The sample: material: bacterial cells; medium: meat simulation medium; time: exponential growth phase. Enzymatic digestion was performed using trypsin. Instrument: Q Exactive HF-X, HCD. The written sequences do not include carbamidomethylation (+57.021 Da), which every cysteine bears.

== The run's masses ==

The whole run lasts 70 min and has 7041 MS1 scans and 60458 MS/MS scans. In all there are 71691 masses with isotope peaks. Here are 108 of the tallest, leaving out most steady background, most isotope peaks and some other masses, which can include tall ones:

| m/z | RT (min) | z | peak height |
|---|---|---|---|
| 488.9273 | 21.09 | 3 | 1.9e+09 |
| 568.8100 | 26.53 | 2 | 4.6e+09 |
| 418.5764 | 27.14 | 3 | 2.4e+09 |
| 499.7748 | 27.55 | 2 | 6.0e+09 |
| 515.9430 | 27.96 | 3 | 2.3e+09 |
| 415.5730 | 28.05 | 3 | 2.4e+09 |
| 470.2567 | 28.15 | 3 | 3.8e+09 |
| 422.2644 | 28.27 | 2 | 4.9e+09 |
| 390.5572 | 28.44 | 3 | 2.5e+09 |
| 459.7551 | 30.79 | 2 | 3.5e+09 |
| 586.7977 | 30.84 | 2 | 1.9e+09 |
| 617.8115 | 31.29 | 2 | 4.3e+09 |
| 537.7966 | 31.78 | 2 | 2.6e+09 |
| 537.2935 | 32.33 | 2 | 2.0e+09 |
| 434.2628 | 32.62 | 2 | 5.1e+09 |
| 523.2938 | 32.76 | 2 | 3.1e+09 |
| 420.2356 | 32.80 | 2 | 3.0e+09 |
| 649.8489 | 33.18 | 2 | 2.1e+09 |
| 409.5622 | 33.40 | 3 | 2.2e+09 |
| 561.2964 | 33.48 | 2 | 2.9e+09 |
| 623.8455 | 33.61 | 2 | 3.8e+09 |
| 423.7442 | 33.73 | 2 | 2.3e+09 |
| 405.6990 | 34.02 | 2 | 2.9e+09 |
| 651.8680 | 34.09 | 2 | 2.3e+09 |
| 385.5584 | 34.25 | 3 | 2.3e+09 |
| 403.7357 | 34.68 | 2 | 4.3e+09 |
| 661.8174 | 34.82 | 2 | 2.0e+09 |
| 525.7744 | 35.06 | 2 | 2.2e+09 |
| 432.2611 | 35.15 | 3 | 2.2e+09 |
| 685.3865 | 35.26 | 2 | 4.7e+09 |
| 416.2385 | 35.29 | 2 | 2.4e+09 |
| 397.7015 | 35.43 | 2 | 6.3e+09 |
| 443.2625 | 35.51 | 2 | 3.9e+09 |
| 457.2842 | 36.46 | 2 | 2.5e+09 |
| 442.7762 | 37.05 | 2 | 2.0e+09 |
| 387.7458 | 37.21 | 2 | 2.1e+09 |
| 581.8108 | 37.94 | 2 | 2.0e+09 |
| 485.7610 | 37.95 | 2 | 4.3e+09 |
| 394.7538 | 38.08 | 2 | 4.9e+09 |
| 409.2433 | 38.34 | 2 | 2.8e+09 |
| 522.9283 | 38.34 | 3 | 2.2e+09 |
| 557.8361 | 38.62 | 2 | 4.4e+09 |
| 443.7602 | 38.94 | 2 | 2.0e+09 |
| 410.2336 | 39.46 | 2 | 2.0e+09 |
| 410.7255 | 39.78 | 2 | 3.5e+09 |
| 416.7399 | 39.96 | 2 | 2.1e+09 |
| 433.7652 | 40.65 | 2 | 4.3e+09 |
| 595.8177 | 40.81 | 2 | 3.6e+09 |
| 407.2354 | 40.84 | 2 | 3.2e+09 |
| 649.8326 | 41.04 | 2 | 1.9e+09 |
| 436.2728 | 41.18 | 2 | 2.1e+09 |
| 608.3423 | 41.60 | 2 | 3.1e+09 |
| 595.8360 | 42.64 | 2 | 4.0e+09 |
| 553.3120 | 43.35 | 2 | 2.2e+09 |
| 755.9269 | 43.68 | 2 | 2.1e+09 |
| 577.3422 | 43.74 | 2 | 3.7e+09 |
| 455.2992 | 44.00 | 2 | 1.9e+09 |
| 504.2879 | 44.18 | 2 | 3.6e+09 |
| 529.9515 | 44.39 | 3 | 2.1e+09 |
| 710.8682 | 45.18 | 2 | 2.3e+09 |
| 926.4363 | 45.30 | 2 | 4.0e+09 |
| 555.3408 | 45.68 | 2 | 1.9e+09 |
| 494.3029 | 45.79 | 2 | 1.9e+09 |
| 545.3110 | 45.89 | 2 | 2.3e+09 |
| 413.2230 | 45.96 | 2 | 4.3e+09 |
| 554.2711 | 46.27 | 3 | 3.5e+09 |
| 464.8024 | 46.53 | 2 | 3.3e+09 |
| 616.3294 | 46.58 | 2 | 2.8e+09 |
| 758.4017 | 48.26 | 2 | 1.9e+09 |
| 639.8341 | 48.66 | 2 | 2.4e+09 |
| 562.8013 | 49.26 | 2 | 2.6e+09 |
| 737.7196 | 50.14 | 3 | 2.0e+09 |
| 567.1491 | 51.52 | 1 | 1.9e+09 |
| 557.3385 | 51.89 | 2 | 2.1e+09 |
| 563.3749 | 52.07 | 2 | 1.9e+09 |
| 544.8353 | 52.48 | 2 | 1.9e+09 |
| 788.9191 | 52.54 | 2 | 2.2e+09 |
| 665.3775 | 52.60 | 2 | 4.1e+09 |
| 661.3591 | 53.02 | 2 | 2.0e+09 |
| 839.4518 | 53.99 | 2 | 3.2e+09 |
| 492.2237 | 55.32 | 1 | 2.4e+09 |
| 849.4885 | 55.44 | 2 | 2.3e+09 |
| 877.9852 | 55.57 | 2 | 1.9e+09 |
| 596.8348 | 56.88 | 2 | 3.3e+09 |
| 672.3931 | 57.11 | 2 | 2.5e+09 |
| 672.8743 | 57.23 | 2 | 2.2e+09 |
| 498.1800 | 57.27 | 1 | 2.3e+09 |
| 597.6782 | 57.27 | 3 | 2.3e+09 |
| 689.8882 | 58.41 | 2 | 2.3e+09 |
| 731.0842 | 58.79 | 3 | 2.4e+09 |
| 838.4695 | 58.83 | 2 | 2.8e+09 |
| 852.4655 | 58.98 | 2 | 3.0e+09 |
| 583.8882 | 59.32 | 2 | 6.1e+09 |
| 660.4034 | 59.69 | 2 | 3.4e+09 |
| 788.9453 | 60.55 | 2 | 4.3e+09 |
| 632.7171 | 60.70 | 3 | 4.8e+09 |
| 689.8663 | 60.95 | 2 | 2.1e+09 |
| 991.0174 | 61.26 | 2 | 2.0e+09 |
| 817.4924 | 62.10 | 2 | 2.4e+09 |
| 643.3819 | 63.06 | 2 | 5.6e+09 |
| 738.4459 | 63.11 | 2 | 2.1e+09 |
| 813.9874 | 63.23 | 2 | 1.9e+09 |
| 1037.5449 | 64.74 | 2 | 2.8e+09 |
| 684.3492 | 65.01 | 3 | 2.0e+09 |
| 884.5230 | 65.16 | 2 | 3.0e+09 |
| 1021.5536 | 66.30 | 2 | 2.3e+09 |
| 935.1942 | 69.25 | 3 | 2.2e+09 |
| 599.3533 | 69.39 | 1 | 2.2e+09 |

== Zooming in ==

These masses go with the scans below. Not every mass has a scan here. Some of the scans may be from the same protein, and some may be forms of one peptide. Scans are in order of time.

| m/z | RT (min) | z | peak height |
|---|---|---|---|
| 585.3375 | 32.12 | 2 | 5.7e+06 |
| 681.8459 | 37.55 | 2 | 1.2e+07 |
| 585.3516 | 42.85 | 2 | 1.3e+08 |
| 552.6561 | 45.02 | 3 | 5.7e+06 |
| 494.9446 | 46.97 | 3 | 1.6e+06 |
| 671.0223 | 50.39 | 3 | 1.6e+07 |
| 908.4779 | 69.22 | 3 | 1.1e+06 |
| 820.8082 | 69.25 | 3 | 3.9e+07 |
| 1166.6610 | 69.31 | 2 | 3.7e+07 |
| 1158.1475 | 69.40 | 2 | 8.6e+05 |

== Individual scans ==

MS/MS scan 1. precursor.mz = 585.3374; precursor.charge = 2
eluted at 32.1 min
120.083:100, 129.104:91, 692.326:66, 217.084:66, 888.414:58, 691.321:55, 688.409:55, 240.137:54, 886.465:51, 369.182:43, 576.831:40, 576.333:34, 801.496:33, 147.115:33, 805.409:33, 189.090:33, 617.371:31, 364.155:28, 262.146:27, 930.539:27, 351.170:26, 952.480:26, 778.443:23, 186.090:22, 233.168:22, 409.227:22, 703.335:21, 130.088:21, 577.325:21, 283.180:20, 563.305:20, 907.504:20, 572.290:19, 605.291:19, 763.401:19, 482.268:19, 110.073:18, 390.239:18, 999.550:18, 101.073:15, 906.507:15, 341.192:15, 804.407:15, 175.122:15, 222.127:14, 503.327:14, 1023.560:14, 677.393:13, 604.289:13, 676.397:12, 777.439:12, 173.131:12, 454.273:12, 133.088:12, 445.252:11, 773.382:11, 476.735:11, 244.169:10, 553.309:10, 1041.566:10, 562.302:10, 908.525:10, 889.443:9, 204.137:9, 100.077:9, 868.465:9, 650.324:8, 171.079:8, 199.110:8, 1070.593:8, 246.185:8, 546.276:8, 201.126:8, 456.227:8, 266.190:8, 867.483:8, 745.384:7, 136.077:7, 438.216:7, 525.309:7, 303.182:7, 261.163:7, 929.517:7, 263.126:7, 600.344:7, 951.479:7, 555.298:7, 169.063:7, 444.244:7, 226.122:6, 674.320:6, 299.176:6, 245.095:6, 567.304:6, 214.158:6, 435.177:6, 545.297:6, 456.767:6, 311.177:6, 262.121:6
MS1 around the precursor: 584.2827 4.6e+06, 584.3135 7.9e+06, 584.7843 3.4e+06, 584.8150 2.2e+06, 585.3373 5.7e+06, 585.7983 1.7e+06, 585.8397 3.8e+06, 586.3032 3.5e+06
Top candidate: [-17.0265]-QKELANLKDK, 99%
Source protein: Uncharacterized protein (BTBSAS_40023, A0A1D2LM33)
Identified fragments: y1 = 147.12; y2 = 262.15; y3 = 390.24; y4 = 503.33; y5 = 617.37; y6 = 688.41; y7 = 801.50; y8 = 930.54; b2 = 240.14; b3 = 369.18; b4 = 482.27; b5 = 553.31; b8 = 908.53; b9 = 1023.56; y1-H2O = 129.10; y1-NH3 = 130.09; y5-NH3 = 600.34; y8-H2O^2+ = 456.77; b2-H2O = 222.13; b3-H2O = 351.17; b6-NH3 = 650.32; a4 = 454.27; a5 = 525.31; parent-H2O^2+ = 576.33; parent-NH3^2+ = 576.83; internal LAN = 299.18; Imm-Q = 101.07
Looks chimeric with: SEFLSSNNNR/2 at m/z 584.28, with y1 = 175.12; b2 = 217.08; b3 = 364.16; y5 = 604.29; y6 = 691.32; y7 = 804.41; y8 = 951.48

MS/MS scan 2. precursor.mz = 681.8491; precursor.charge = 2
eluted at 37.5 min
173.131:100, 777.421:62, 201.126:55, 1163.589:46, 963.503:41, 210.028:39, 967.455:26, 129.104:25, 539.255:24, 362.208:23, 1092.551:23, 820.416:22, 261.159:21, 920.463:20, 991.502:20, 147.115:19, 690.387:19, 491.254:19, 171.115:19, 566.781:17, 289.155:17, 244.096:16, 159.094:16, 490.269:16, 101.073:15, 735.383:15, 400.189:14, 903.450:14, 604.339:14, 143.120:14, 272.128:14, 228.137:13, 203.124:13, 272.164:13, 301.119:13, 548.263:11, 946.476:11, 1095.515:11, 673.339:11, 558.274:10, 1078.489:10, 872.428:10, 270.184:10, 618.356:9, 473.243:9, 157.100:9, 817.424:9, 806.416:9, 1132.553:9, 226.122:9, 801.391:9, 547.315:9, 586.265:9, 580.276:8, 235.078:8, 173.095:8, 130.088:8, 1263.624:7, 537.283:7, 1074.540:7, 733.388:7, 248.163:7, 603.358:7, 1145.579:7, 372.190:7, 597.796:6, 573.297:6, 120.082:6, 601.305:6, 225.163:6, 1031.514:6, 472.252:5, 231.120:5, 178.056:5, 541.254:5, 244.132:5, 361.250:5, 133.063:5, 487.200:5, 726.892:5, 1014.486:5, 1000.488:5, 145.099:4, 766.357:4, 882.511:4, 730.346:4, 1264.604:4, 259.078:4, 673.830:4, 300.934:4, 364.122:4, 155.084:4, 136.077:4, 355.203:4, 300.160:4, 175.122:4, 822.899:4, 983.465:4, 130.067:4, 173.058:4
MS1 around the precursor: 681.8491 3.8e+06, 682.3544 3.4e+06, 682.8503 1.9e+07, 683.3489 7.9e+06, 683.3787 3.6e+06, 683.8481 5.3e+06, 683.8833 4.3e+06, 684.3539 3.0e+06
Top candidate: VGDQWSSIQTNK, 99%
Source protein: YlqD protein (ylqD, A0A1D2KR86)
Identified fragments: y1 = 147.12; y2 = 261.16; y3 = 362.21; y4 = 490.27; y5 = 603.36; y6 = 690.39; y7 = 777.42; y8 = 963.50; y11 = 1263.62; b2 = 157.10; b3 = 272.13; b4 = 400.19; b5 = 586.27; y1-NH3 = 130.09; y4-NH3 = 473.24; y8-NH3 = 946.48; y9-NH3 = 1074.54; y9-H2O^2+ = 537.28; b9-H2O = 983.47; a2 = 129.10; a3 = 244.13; a4 = 372.19; a5 = 558.27; internal GDQ = 301.12; internal GDQW = 487.20; Imm-Q = 101.07; Imm-W = 159.09
Looks chimeric with: GLVQM[+15.9949]SDAGELTK/2 at m/z 682.85, with b2 = 171.12; y2 = 248.16; b3 = 270.18; y3 = 361.25; y5 = 547.32; y6 = 618.36; y7 = 733.39; y8 = 820.42; y9 = 967.46; y10 = 1095.52

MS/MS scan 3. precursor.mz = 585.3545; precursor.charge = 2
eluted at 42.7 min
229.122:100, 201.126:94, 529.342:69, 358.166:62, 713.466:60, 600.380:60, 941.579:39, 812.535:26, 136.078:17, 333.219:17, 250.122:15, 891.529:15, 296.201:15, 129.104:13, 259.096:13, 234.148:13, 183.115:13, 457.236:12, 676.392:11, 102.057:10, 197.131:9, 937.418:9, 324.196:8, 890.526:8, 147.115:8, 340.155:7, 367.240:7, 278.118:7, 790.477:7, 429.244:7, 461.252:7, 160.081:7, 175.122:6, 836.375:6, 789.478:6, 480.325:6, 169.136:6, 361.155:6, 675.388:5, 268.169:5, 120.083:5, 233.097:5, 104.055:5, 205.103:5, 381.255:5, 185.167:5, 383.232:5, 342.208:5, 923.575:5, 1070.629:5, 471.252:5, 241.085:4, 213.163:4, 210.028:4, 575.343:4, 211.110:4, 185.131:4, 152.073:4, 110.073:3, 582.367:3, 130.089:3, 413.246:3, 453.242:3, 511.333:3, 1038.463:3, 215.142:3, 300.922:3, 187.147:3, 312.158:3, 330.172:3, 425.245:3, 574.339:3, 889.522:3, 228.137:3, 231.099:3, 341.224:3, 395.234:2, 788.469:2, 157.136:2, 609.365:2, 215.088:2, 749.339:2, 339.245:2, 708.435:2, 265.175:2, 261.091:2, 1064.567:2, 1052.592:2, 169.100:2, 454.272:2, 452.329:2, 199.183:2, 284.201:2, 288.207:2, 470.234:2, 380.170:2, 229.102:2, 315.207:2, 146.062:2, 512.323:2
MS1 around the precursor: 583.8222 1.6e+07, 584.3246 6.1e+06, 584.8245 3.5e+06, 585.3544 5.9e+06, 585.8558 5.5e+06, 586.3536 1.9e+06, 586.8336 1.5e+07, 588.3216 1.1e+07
Top candidate: VEEVIAPVVSK, 90%
Source protein: Uncharacterized protein (BTBSAS_40023, A0A1D2LM33)
Identified fragments: y1 = 147.12; y2 = 234.15; y3 = 333.22; y5 = 529.34; y5^2+ = 265.18; y6 = 600.38; y7 = 713.47; y8 = 812.54; y9 = 941.58; y10 = 1070.63; b2 = 229.12; b3 = 358.17; b4 = 457.24; y1-H2O = 129.10; y1-NH3 = 130.09; y3-H2O = 315.21; y5-H2O = 511.33; y6-H2O = 582.37; y9-H2O = 923.58; b2-H2O = 211.11; b3-H2O = 340.16; a2 = 201.13; a3 = 330.17; a4 = 429.24; internal IA-CO = 157.14; internal AP = 169.10; internal PV-CO = 169.14; internal IA = 185.13; internal VI-CO = 185.17; internal PV = 197.13; internal VI = 213.16; internal EE-CO = 231.10; internal EE-H2O = 241.09; internal EE = 259.10; internal APV = 268.17; internal VIA = 284.20; internal PVV = 296.20; internal EVI-H2O = 324.20; internal EVI = 342.21; internal APVV = 367.24; internal VIAP = 381.26; internal PVVS = 383.23; internal EVIA = 413.25; internal EEVI = 471.25; Imm-E = 102.06
Looks chimeric with: NYTITLGASAR/2 at m/z 583.82, with y1 = 175.12; b2 = 278.12; y5 = 461.25; y6 = 574.34; y7 = 675.39; y8 = 788.47; y9 = 889.52; y10 = 1052.59

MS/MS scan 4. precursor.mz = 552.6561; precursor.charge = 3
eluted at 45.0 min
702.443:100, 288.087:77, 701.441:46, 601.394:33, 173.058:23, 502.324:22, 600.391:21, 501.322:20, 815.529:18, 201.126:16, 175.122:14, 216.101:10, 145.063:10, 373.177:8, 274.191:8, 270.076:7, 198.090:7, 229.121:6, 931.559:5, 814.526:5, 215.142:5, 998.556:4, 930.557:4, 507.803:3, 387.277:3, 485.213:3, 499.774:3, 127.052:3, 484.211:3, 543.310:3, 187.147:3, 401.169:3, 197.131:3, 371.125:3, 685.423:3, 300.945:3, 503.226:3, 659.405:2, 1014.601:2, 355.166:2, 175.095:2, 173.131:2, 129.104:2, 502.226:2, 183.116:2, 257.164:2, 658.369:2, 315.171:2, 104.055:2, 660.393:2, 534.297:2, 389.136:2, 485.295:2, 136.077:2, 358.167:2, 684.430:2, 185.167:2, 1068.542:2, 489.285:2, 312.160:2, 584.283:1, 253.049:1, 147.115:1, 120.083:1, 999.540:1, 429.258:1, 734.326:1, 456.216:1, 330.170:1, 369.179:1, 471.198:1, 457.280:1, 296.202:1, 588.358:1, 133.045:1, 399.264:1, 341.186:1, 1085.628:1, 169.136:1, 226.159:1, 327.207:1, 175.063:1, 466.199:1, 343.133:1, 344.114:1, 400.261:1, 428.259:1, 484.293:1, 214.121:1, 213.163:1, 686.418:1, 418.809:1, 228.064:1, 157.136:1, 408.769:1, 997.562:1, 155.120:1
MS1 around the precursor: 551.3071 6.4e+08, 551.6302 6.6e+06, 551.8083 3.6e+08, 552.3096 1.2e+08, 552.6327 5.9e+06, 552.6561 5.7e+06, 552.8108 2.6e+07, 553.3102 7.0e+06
Top candidate: unidentified

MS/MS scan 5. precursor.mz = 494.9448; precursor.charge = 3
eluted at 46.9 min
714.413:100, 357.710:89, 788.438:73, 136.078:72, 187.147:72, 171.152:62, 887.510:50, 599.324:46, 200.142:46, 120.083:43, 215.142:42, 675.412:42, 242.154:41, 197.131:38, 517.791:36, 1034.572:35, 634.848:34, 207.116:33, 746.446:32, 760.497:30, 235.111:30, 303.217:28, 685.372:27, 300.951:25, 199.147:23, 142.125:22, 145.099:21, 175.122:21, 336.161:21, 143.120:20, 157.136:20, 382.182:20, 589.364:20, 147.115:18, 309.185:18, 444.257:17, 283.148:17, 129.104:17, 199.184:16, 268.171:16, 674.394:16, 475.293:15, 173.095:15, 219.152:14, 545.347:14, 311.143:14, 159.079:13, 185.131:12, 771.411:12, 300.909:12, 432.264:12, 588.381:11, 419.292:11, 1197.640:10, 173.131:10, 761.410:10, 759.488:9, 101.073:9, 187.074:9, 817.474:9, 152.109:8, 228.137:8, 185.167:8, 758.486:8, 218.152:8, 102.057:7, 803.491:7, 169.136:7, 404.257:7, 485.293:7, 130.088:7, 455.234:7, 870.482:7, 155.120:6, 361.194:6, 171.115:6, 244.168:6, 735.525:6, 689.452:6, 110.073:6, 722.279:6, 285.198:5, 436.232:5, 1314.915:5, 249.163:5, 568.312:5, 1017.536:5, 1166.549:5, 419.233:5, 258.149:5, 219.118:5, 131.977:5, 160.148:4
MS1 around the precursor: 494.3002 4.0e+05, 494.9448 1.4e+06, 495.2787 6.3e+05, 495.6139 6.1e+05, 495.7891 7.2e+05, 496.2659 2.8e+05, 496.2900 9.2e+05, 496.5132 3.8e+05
Top candidate: ITAYFVNEIEKR, 99%
Source protein: YlqD protein (ylqD, A0A1D2KR86)
Identified fragments: y1 = 175.12; y2 = 303.22; y2^2+ = 152.11; y3 = 432.26; y4 = 545.35; y5 = 674.39; y6 = 788.44; y7 = 887.51; y7^2+ = 444.26; y8 = 1034.57; y8^2+ = 517.79; y9 = 1197.64; y9^2+ = 599.32; y10^2+ = 634.85; y11^2+ = 685.37; b2 = 215.14; y6-NH3 = 771.41; y7-NH3 = 870.48; y8-NH3 = 1017.54; b2-H2O = 197.13; b3-H2O = 268.17; a2 = 187.15; internal TAY = 336.16; internal FVN = 361.19; internal AYF = 382.18; Imm-E = 102.06; Imm-F = 120.08; Imm-Y = 136.08

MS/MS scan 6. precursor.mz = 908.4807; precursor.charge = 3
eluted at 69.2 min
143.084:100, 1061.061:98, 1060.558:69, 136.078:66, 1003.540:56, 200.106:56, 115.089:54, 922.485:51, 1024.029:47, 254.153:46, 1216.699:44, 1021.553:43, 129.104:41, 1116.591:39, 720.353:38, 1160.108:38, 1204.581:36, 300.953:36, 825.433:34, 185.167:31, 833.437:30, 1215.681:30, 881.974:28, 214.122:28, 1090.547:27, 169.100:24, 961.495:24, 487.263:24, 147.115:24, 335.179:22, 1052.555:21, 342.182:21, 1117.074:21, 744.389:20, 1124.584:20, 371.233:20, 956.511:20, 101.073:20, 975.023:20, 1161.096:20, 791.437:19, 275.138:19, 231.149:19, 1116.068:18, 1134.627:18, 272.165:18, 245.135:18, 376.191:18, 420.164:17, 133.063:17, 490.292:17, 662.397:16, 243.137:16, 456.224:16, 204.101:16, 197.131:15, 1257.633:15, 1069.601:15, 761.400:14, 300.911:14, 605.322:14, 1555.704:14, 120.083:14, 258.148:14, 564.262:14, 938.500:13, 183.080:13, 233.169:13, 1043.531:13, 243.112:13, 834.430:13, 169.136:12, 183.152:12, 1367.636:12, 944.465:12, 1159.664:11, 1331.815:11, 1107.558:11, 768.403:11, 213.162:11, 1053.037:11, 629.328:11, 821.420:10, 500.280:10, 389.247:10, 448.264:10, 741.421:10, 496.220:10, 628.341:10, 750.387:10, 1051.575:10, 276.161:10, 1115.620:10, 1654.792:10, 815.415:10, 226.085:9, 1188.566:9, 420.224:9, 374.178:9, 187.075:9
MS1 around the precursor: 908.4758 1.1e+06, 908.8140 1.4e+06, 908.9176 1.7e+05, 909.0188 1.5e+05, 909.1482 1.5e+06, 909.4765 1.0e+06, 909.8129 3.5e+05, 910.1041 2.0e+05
Top candidate: ASLVEQLNTIVSTYNEQLDDTIEK, 90%
Source protein: Uncharacterized protein (BTBSAS_40023, A0A1D2LM33)
Identified fragments: y1 = 147.12; y2 = 276.16; y3 = 389.25; y4 = 490.29; y5 = 605.32; y6 = 720.35; y7 = 833.44; y8 = 961.50; y9 = 1090.55; y10 = 1204.58; y11 = 1367.64; y13 = 1555.70; y14 = 1654.79; b3 = 272.17; b4 = 371.23; b5 = 500.28; b6 = 628.34; b7 = 741.42; b9 = 956.51; b10 = 1069.60; y1-H2O = 129.10; y2-H2O = 258.15; y7-H2O = 815.42; y8-NH3 = 944.47; b3-H2O = 254.15; b9-H2O = 938.50; b10-H2O = 1051.58; b10-NH3 = 1052.56; Imm-Q = 101.07; Imm-Y = 136.08

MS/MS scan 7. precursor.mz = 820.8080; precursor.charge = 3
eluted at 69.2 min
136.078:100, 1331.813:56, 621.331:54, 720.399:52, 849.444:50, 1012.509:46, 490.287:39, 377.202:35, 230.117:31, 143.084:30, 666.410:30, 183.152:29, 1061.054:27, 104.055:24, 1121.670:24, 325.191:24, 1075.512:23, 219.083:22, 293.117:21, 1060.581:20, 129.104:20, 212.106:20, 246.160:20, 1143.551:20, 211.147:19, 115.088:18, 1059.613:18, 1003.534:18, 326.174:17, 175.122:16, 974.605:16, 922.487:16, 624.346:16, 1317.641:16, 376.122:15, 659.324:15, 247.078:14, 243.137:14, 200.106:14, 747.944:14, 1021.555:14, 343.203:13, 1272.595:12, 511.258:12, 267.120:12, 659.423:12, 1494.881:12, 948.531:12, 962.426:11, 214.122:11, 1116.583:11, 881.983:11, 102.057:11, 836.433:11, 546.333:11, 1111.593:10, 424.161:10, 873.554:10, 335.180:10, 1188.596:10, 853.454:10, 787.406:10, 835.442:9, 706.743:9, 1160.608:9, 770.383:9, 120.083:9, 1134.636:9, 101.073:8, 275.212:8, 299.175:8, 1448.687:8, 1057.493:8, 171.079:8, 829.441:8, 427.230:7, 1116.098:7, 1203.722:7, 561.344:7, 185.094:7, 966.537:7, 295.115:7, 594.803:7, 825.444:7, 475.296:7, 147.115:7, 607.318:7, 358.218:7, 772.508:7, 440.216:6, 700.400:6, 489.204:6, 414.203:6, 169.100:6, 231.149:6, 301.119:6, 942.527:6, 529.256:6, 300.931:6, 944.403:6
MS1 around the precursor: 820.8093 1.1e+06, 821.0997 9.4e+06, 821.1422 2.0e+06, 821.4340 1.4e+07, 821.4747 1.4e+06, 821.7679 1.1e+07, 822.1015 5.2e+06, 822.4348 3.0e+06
Top candidate: QTLPLDNALYPIFTTILAAEKK, 99%
Source protein: Uncharacterized protein (BTBSAS_40023, A0A1D2LM33)
Identified fragments: y1 = 147.12; y2 = 275.21; y4 = 475.30; y5 = 546.33; y6 = 659.42; y7 = 772.51; y8 = 873.55; y9 = 974.61; y10 = 1121.67; y10^2+ = 561.34; y12 = 1331.81; y12^2+ = 666.41; y13 = 1494.88; y13^2+ = 747.94; y19^2+ = 1059.61; y19^3+ = 706.74; b2 = 230.12; b3 = 343.20; b8 = 853.45; b9 = 966.54; y1-H2O = 129.10; b2-H2O = 212.11; b3-H2O = 325.19; b3-NH3 = 326.17; b8-H2O = 835.44; b8-NH3 = 836.43; b9-H2O = 948.53; b10-H2O = 1111.59; a1 = 101.07; internal NAL = 299.18; internal DNA = 301.12; internal PIF = 358.22; internal LDNA = 414.20; internal PLDNA = 511.26; internal PLDNAL = 624.35; Imm-E = 102.06; Imm-F = 120.08; Imm-Y = 136.08
Looks chimeric with: AAAQNGWIEEEKIVMETLLGMK/3 at m/z 821.10, with b2 = 143.08; b3 = 214.12; y3 = 335.18; y8 = 922.49; y9 = 1021.56; y10 = 1134.64

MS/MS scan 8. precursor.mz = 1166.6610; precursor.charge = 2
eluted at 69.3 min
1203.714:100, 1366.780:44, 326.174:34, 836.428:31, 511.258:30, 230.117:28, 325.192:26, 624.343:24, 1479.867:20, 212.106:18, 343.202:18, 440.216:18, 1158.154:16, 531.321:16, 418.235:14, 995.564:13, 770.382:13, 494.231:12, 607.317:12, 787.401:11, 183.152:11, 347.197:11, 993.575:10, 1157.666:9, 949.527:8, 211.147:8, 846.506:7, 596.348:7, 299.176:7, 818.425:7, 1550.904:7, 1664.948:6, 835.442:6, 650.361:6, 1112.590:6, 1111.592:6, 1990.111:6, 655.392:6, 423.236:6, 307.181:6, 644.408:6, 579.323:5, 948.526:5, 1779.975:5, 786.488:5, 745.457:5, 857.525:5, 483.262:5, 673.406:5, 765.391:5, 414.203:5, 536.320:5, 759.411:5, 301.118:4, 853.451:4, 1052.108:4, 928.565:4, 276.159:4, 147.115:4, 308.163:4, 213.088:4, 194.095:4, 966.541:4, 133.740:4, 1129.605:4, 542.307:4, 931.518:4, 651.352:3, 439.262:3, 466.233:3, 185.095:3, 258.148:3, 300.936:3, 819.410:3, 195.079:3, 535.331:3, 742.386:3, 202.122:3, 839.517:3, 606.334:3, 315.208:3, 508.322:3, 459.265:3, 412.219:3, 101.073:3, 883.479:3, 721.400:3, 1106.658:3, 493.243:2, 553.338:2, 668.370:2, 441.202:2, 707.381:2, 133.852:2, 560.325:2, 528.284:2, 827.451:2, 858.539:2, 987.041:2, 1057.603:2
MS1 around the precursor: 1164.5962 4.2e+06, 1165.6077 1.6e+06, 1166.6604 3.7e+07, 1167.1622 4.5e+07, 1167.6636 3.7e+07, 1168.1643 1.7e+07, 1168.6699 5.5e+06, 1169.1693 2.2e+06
Relative to scan 7, the neutral mass is about 128.09 Da lighter. Shared peaks include scan 7's b2, b3, b8, b9 and y1. Moved by the same mass: scan 7's y4 to 347.20 (y3 here), y5 to 418.24 (y4 here), y6 to 531.32 (y5 here), y7 to 644.41 (y6 here), y8 to 745.46 (y7 here).
Top candidate: QTLPLDNALYPIFTTILAAEK, 99%
Source protein: Uncharacterized protein (BTBSAS_40023, A0A1D2LM33)
Identified fragments: y1 = 147.12; y2 = 276.16; y3 = 347.20; y4 = 418.24; y5 = 531.32; y6 = 644.41; y7 = 745.46; y8 = 846.51; y9 = 993.58; y10 = 1106.66; y11 = 1203.71; y12 = 1366.78; y13 = 1479.87; y14 = 1550.90; y15 = 1664.95; y16 = 1779.98; y18 = 1990.11; y18^2+ = 995.56; y19^2+ = 1052.11; b2 = 230.12; b3 = 343.20; b5 = 553.34; b6 = 668.37; b8 = 853.45; b9 = 966.54; b10 = 1129.61; y2-H2O = 258.15; y18-NH3^2+ = 987.04; b2-H2O = 212.11; b2-NH3 = 213.09; b3-H2O = 325.19; b3-NH3 = 326.17; b5-H2O = 535.33; b5-NH3 = 536.32; b6-H2O = 650.36; b7-NH3 = 765.39; b8-H2O = 835.44; b8-NH3 = 836.43; b9-H2O = 948.53; b10-H2O = 1111.59; a1 = 101.07; a2 = 202.12; a3 = 315.21; parent-NH3^2+ = 1158.15; internal LP-CO = 183.15; internal LP = 211.15; internal NAL = 299.18; internal DNA = 301.12; internal LDNA = 414.20; internal LPLD = 439.26; internal PIFT = 459.27; internal PLDNA = 511.26; internal PLDNAL = 624.34; internal PIFTTI = 673.41; b10-H2O 13C = 1112.59

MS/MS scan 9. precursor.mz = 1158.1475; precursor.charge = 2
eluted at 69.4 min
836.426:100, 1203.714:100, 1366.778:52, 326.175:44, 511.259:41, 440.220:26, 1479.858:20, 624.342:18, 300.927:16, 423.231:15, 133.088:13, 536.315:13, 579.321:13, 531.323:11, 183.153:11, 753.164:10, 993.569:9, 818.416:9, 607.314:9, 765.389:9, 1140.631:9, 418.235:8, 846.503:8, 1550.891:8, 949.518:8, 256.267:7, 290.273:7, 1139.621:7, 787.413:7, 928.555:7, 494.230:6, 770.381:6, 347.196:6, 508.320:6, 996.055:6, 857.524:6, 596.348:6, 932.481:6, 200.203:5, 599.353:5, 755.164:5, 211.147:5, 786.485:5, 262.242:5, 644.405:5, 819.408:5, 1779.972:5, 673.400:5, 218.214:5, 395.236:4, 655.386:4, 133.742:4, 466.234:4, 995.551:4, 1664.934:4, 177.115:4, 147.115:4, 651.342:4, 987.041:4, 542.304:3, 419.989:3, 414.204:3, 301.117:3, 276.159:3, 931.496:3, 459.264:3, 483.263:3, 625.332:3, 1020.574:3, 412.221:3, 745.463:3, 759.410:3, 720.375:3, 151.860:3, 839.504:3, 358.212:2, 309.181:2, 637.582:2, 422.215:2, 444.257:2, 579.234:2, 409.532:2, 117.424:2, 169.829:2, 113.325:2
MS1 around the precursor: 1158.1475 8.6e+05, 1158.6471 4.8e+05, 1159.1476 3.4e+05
Compared with scan 8, this peptide measures about 17.03 Da lighter. Recurring here: scan 8's y9, y11, y12, y13, y14, y15, y16 and y18^2+. Moved by the same mass: that scan's b3 to 326.18, b5 to 536.32, b6 to 651.34, b8 to 836.43, b9 to 949.52.
Top candidate: [-17.0265]-QTLPLDNALYPIFTTILAAEK, 99%
Source protein: Uncharacterized protein (BTBSAS_40023, A0A1D2LM33)
Identified fragments: y1 = 147.12; y2 = 276.16; y3 = 347.20; y4 = 418.24; y5 = 531.32; y6 = 644.41; y7 = 745.46; y8 = 846.50; y9 = 993.57; y11 = 1203.71; y12 = 1366.78; y13 = 1479.86; y14 = 1550.89; y15 = 1664.93; y16 = 1779.97; y18^2+ = 995.55; b3 = 326.18; b4 = 423.23; b5 = 536.32; b6 = 651.34; b7 = 765.39; b8 = 836.43; b9 = 949.52; y18-NH3^2+ = 987.04; b8-H2O = 818.42; b8-NH3 = 819.41; b9-H2O = 931.50; b9-NH3 = 932.48; a4 = 395.24; a5 = 508.32; internal LP-CO = 183.15; internal LP = 211.15; internal DNA = 301.12; internal LDNA = 414.20; internal PLDN = 440.22; internal PIFT = 459.26; internal PLDNA = 511.26; internal PLDNAL = 624.34; internal PIFTTI = 673.40; y18^2+ 13C = 996.06

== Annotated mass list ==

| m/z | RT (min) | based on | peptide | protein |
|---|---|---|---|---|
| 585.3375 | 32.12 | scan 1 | [-17.0265]-QKELANLKDK | Uncharacterized protein (A0A1D2LM33) |
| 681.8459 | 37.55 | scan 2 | VGDQWSSIQTNK | ylqD |
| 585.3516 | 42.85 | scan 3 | VEEVIAPVVSK | Uncharacterized protein (A0A1D2LM33) |
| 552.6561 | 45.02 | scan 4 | no label | - |
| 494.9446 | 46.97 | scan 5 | ITAYFVNEIEKR | ylqD |
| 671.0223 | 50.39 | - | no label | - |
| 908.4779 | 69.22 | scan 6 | ASLVEQLNTIVSTYNEQLDDTIEK | Uncharacterized protein (A0A1D2LM33) |
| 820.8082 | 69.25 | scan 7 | QTLPLDNALYPIFTTILAAEKK | Uncharacterized protein (A0A1D2LM33) |
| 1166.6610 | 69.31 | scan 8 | QTLPLDNALYPIFTTILAAEK | Uncharacterized protein (A0A1D2LM33) |
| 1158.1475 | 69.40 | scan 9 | [-17.0265]-QTLPLDNALYPIFTTILAAEK | Uncharacterized protein (A0A1D2LM33) |

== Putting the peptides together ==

- Scans 1, 3, 6, 7, 8 and 9: 5 peptides of Uncharacterized protein (BTBSAS_40023, A0A1D2LM33). These scans cover residues 13-22, 38-48, 73-94 and 196-219 of its 222 residues.
- Scans 2 and 5: 2 peptides of YlqD protein (ylqD, A0A1D2KR86). These scans cover residues 57-68 and 104-115 of its 130 residues.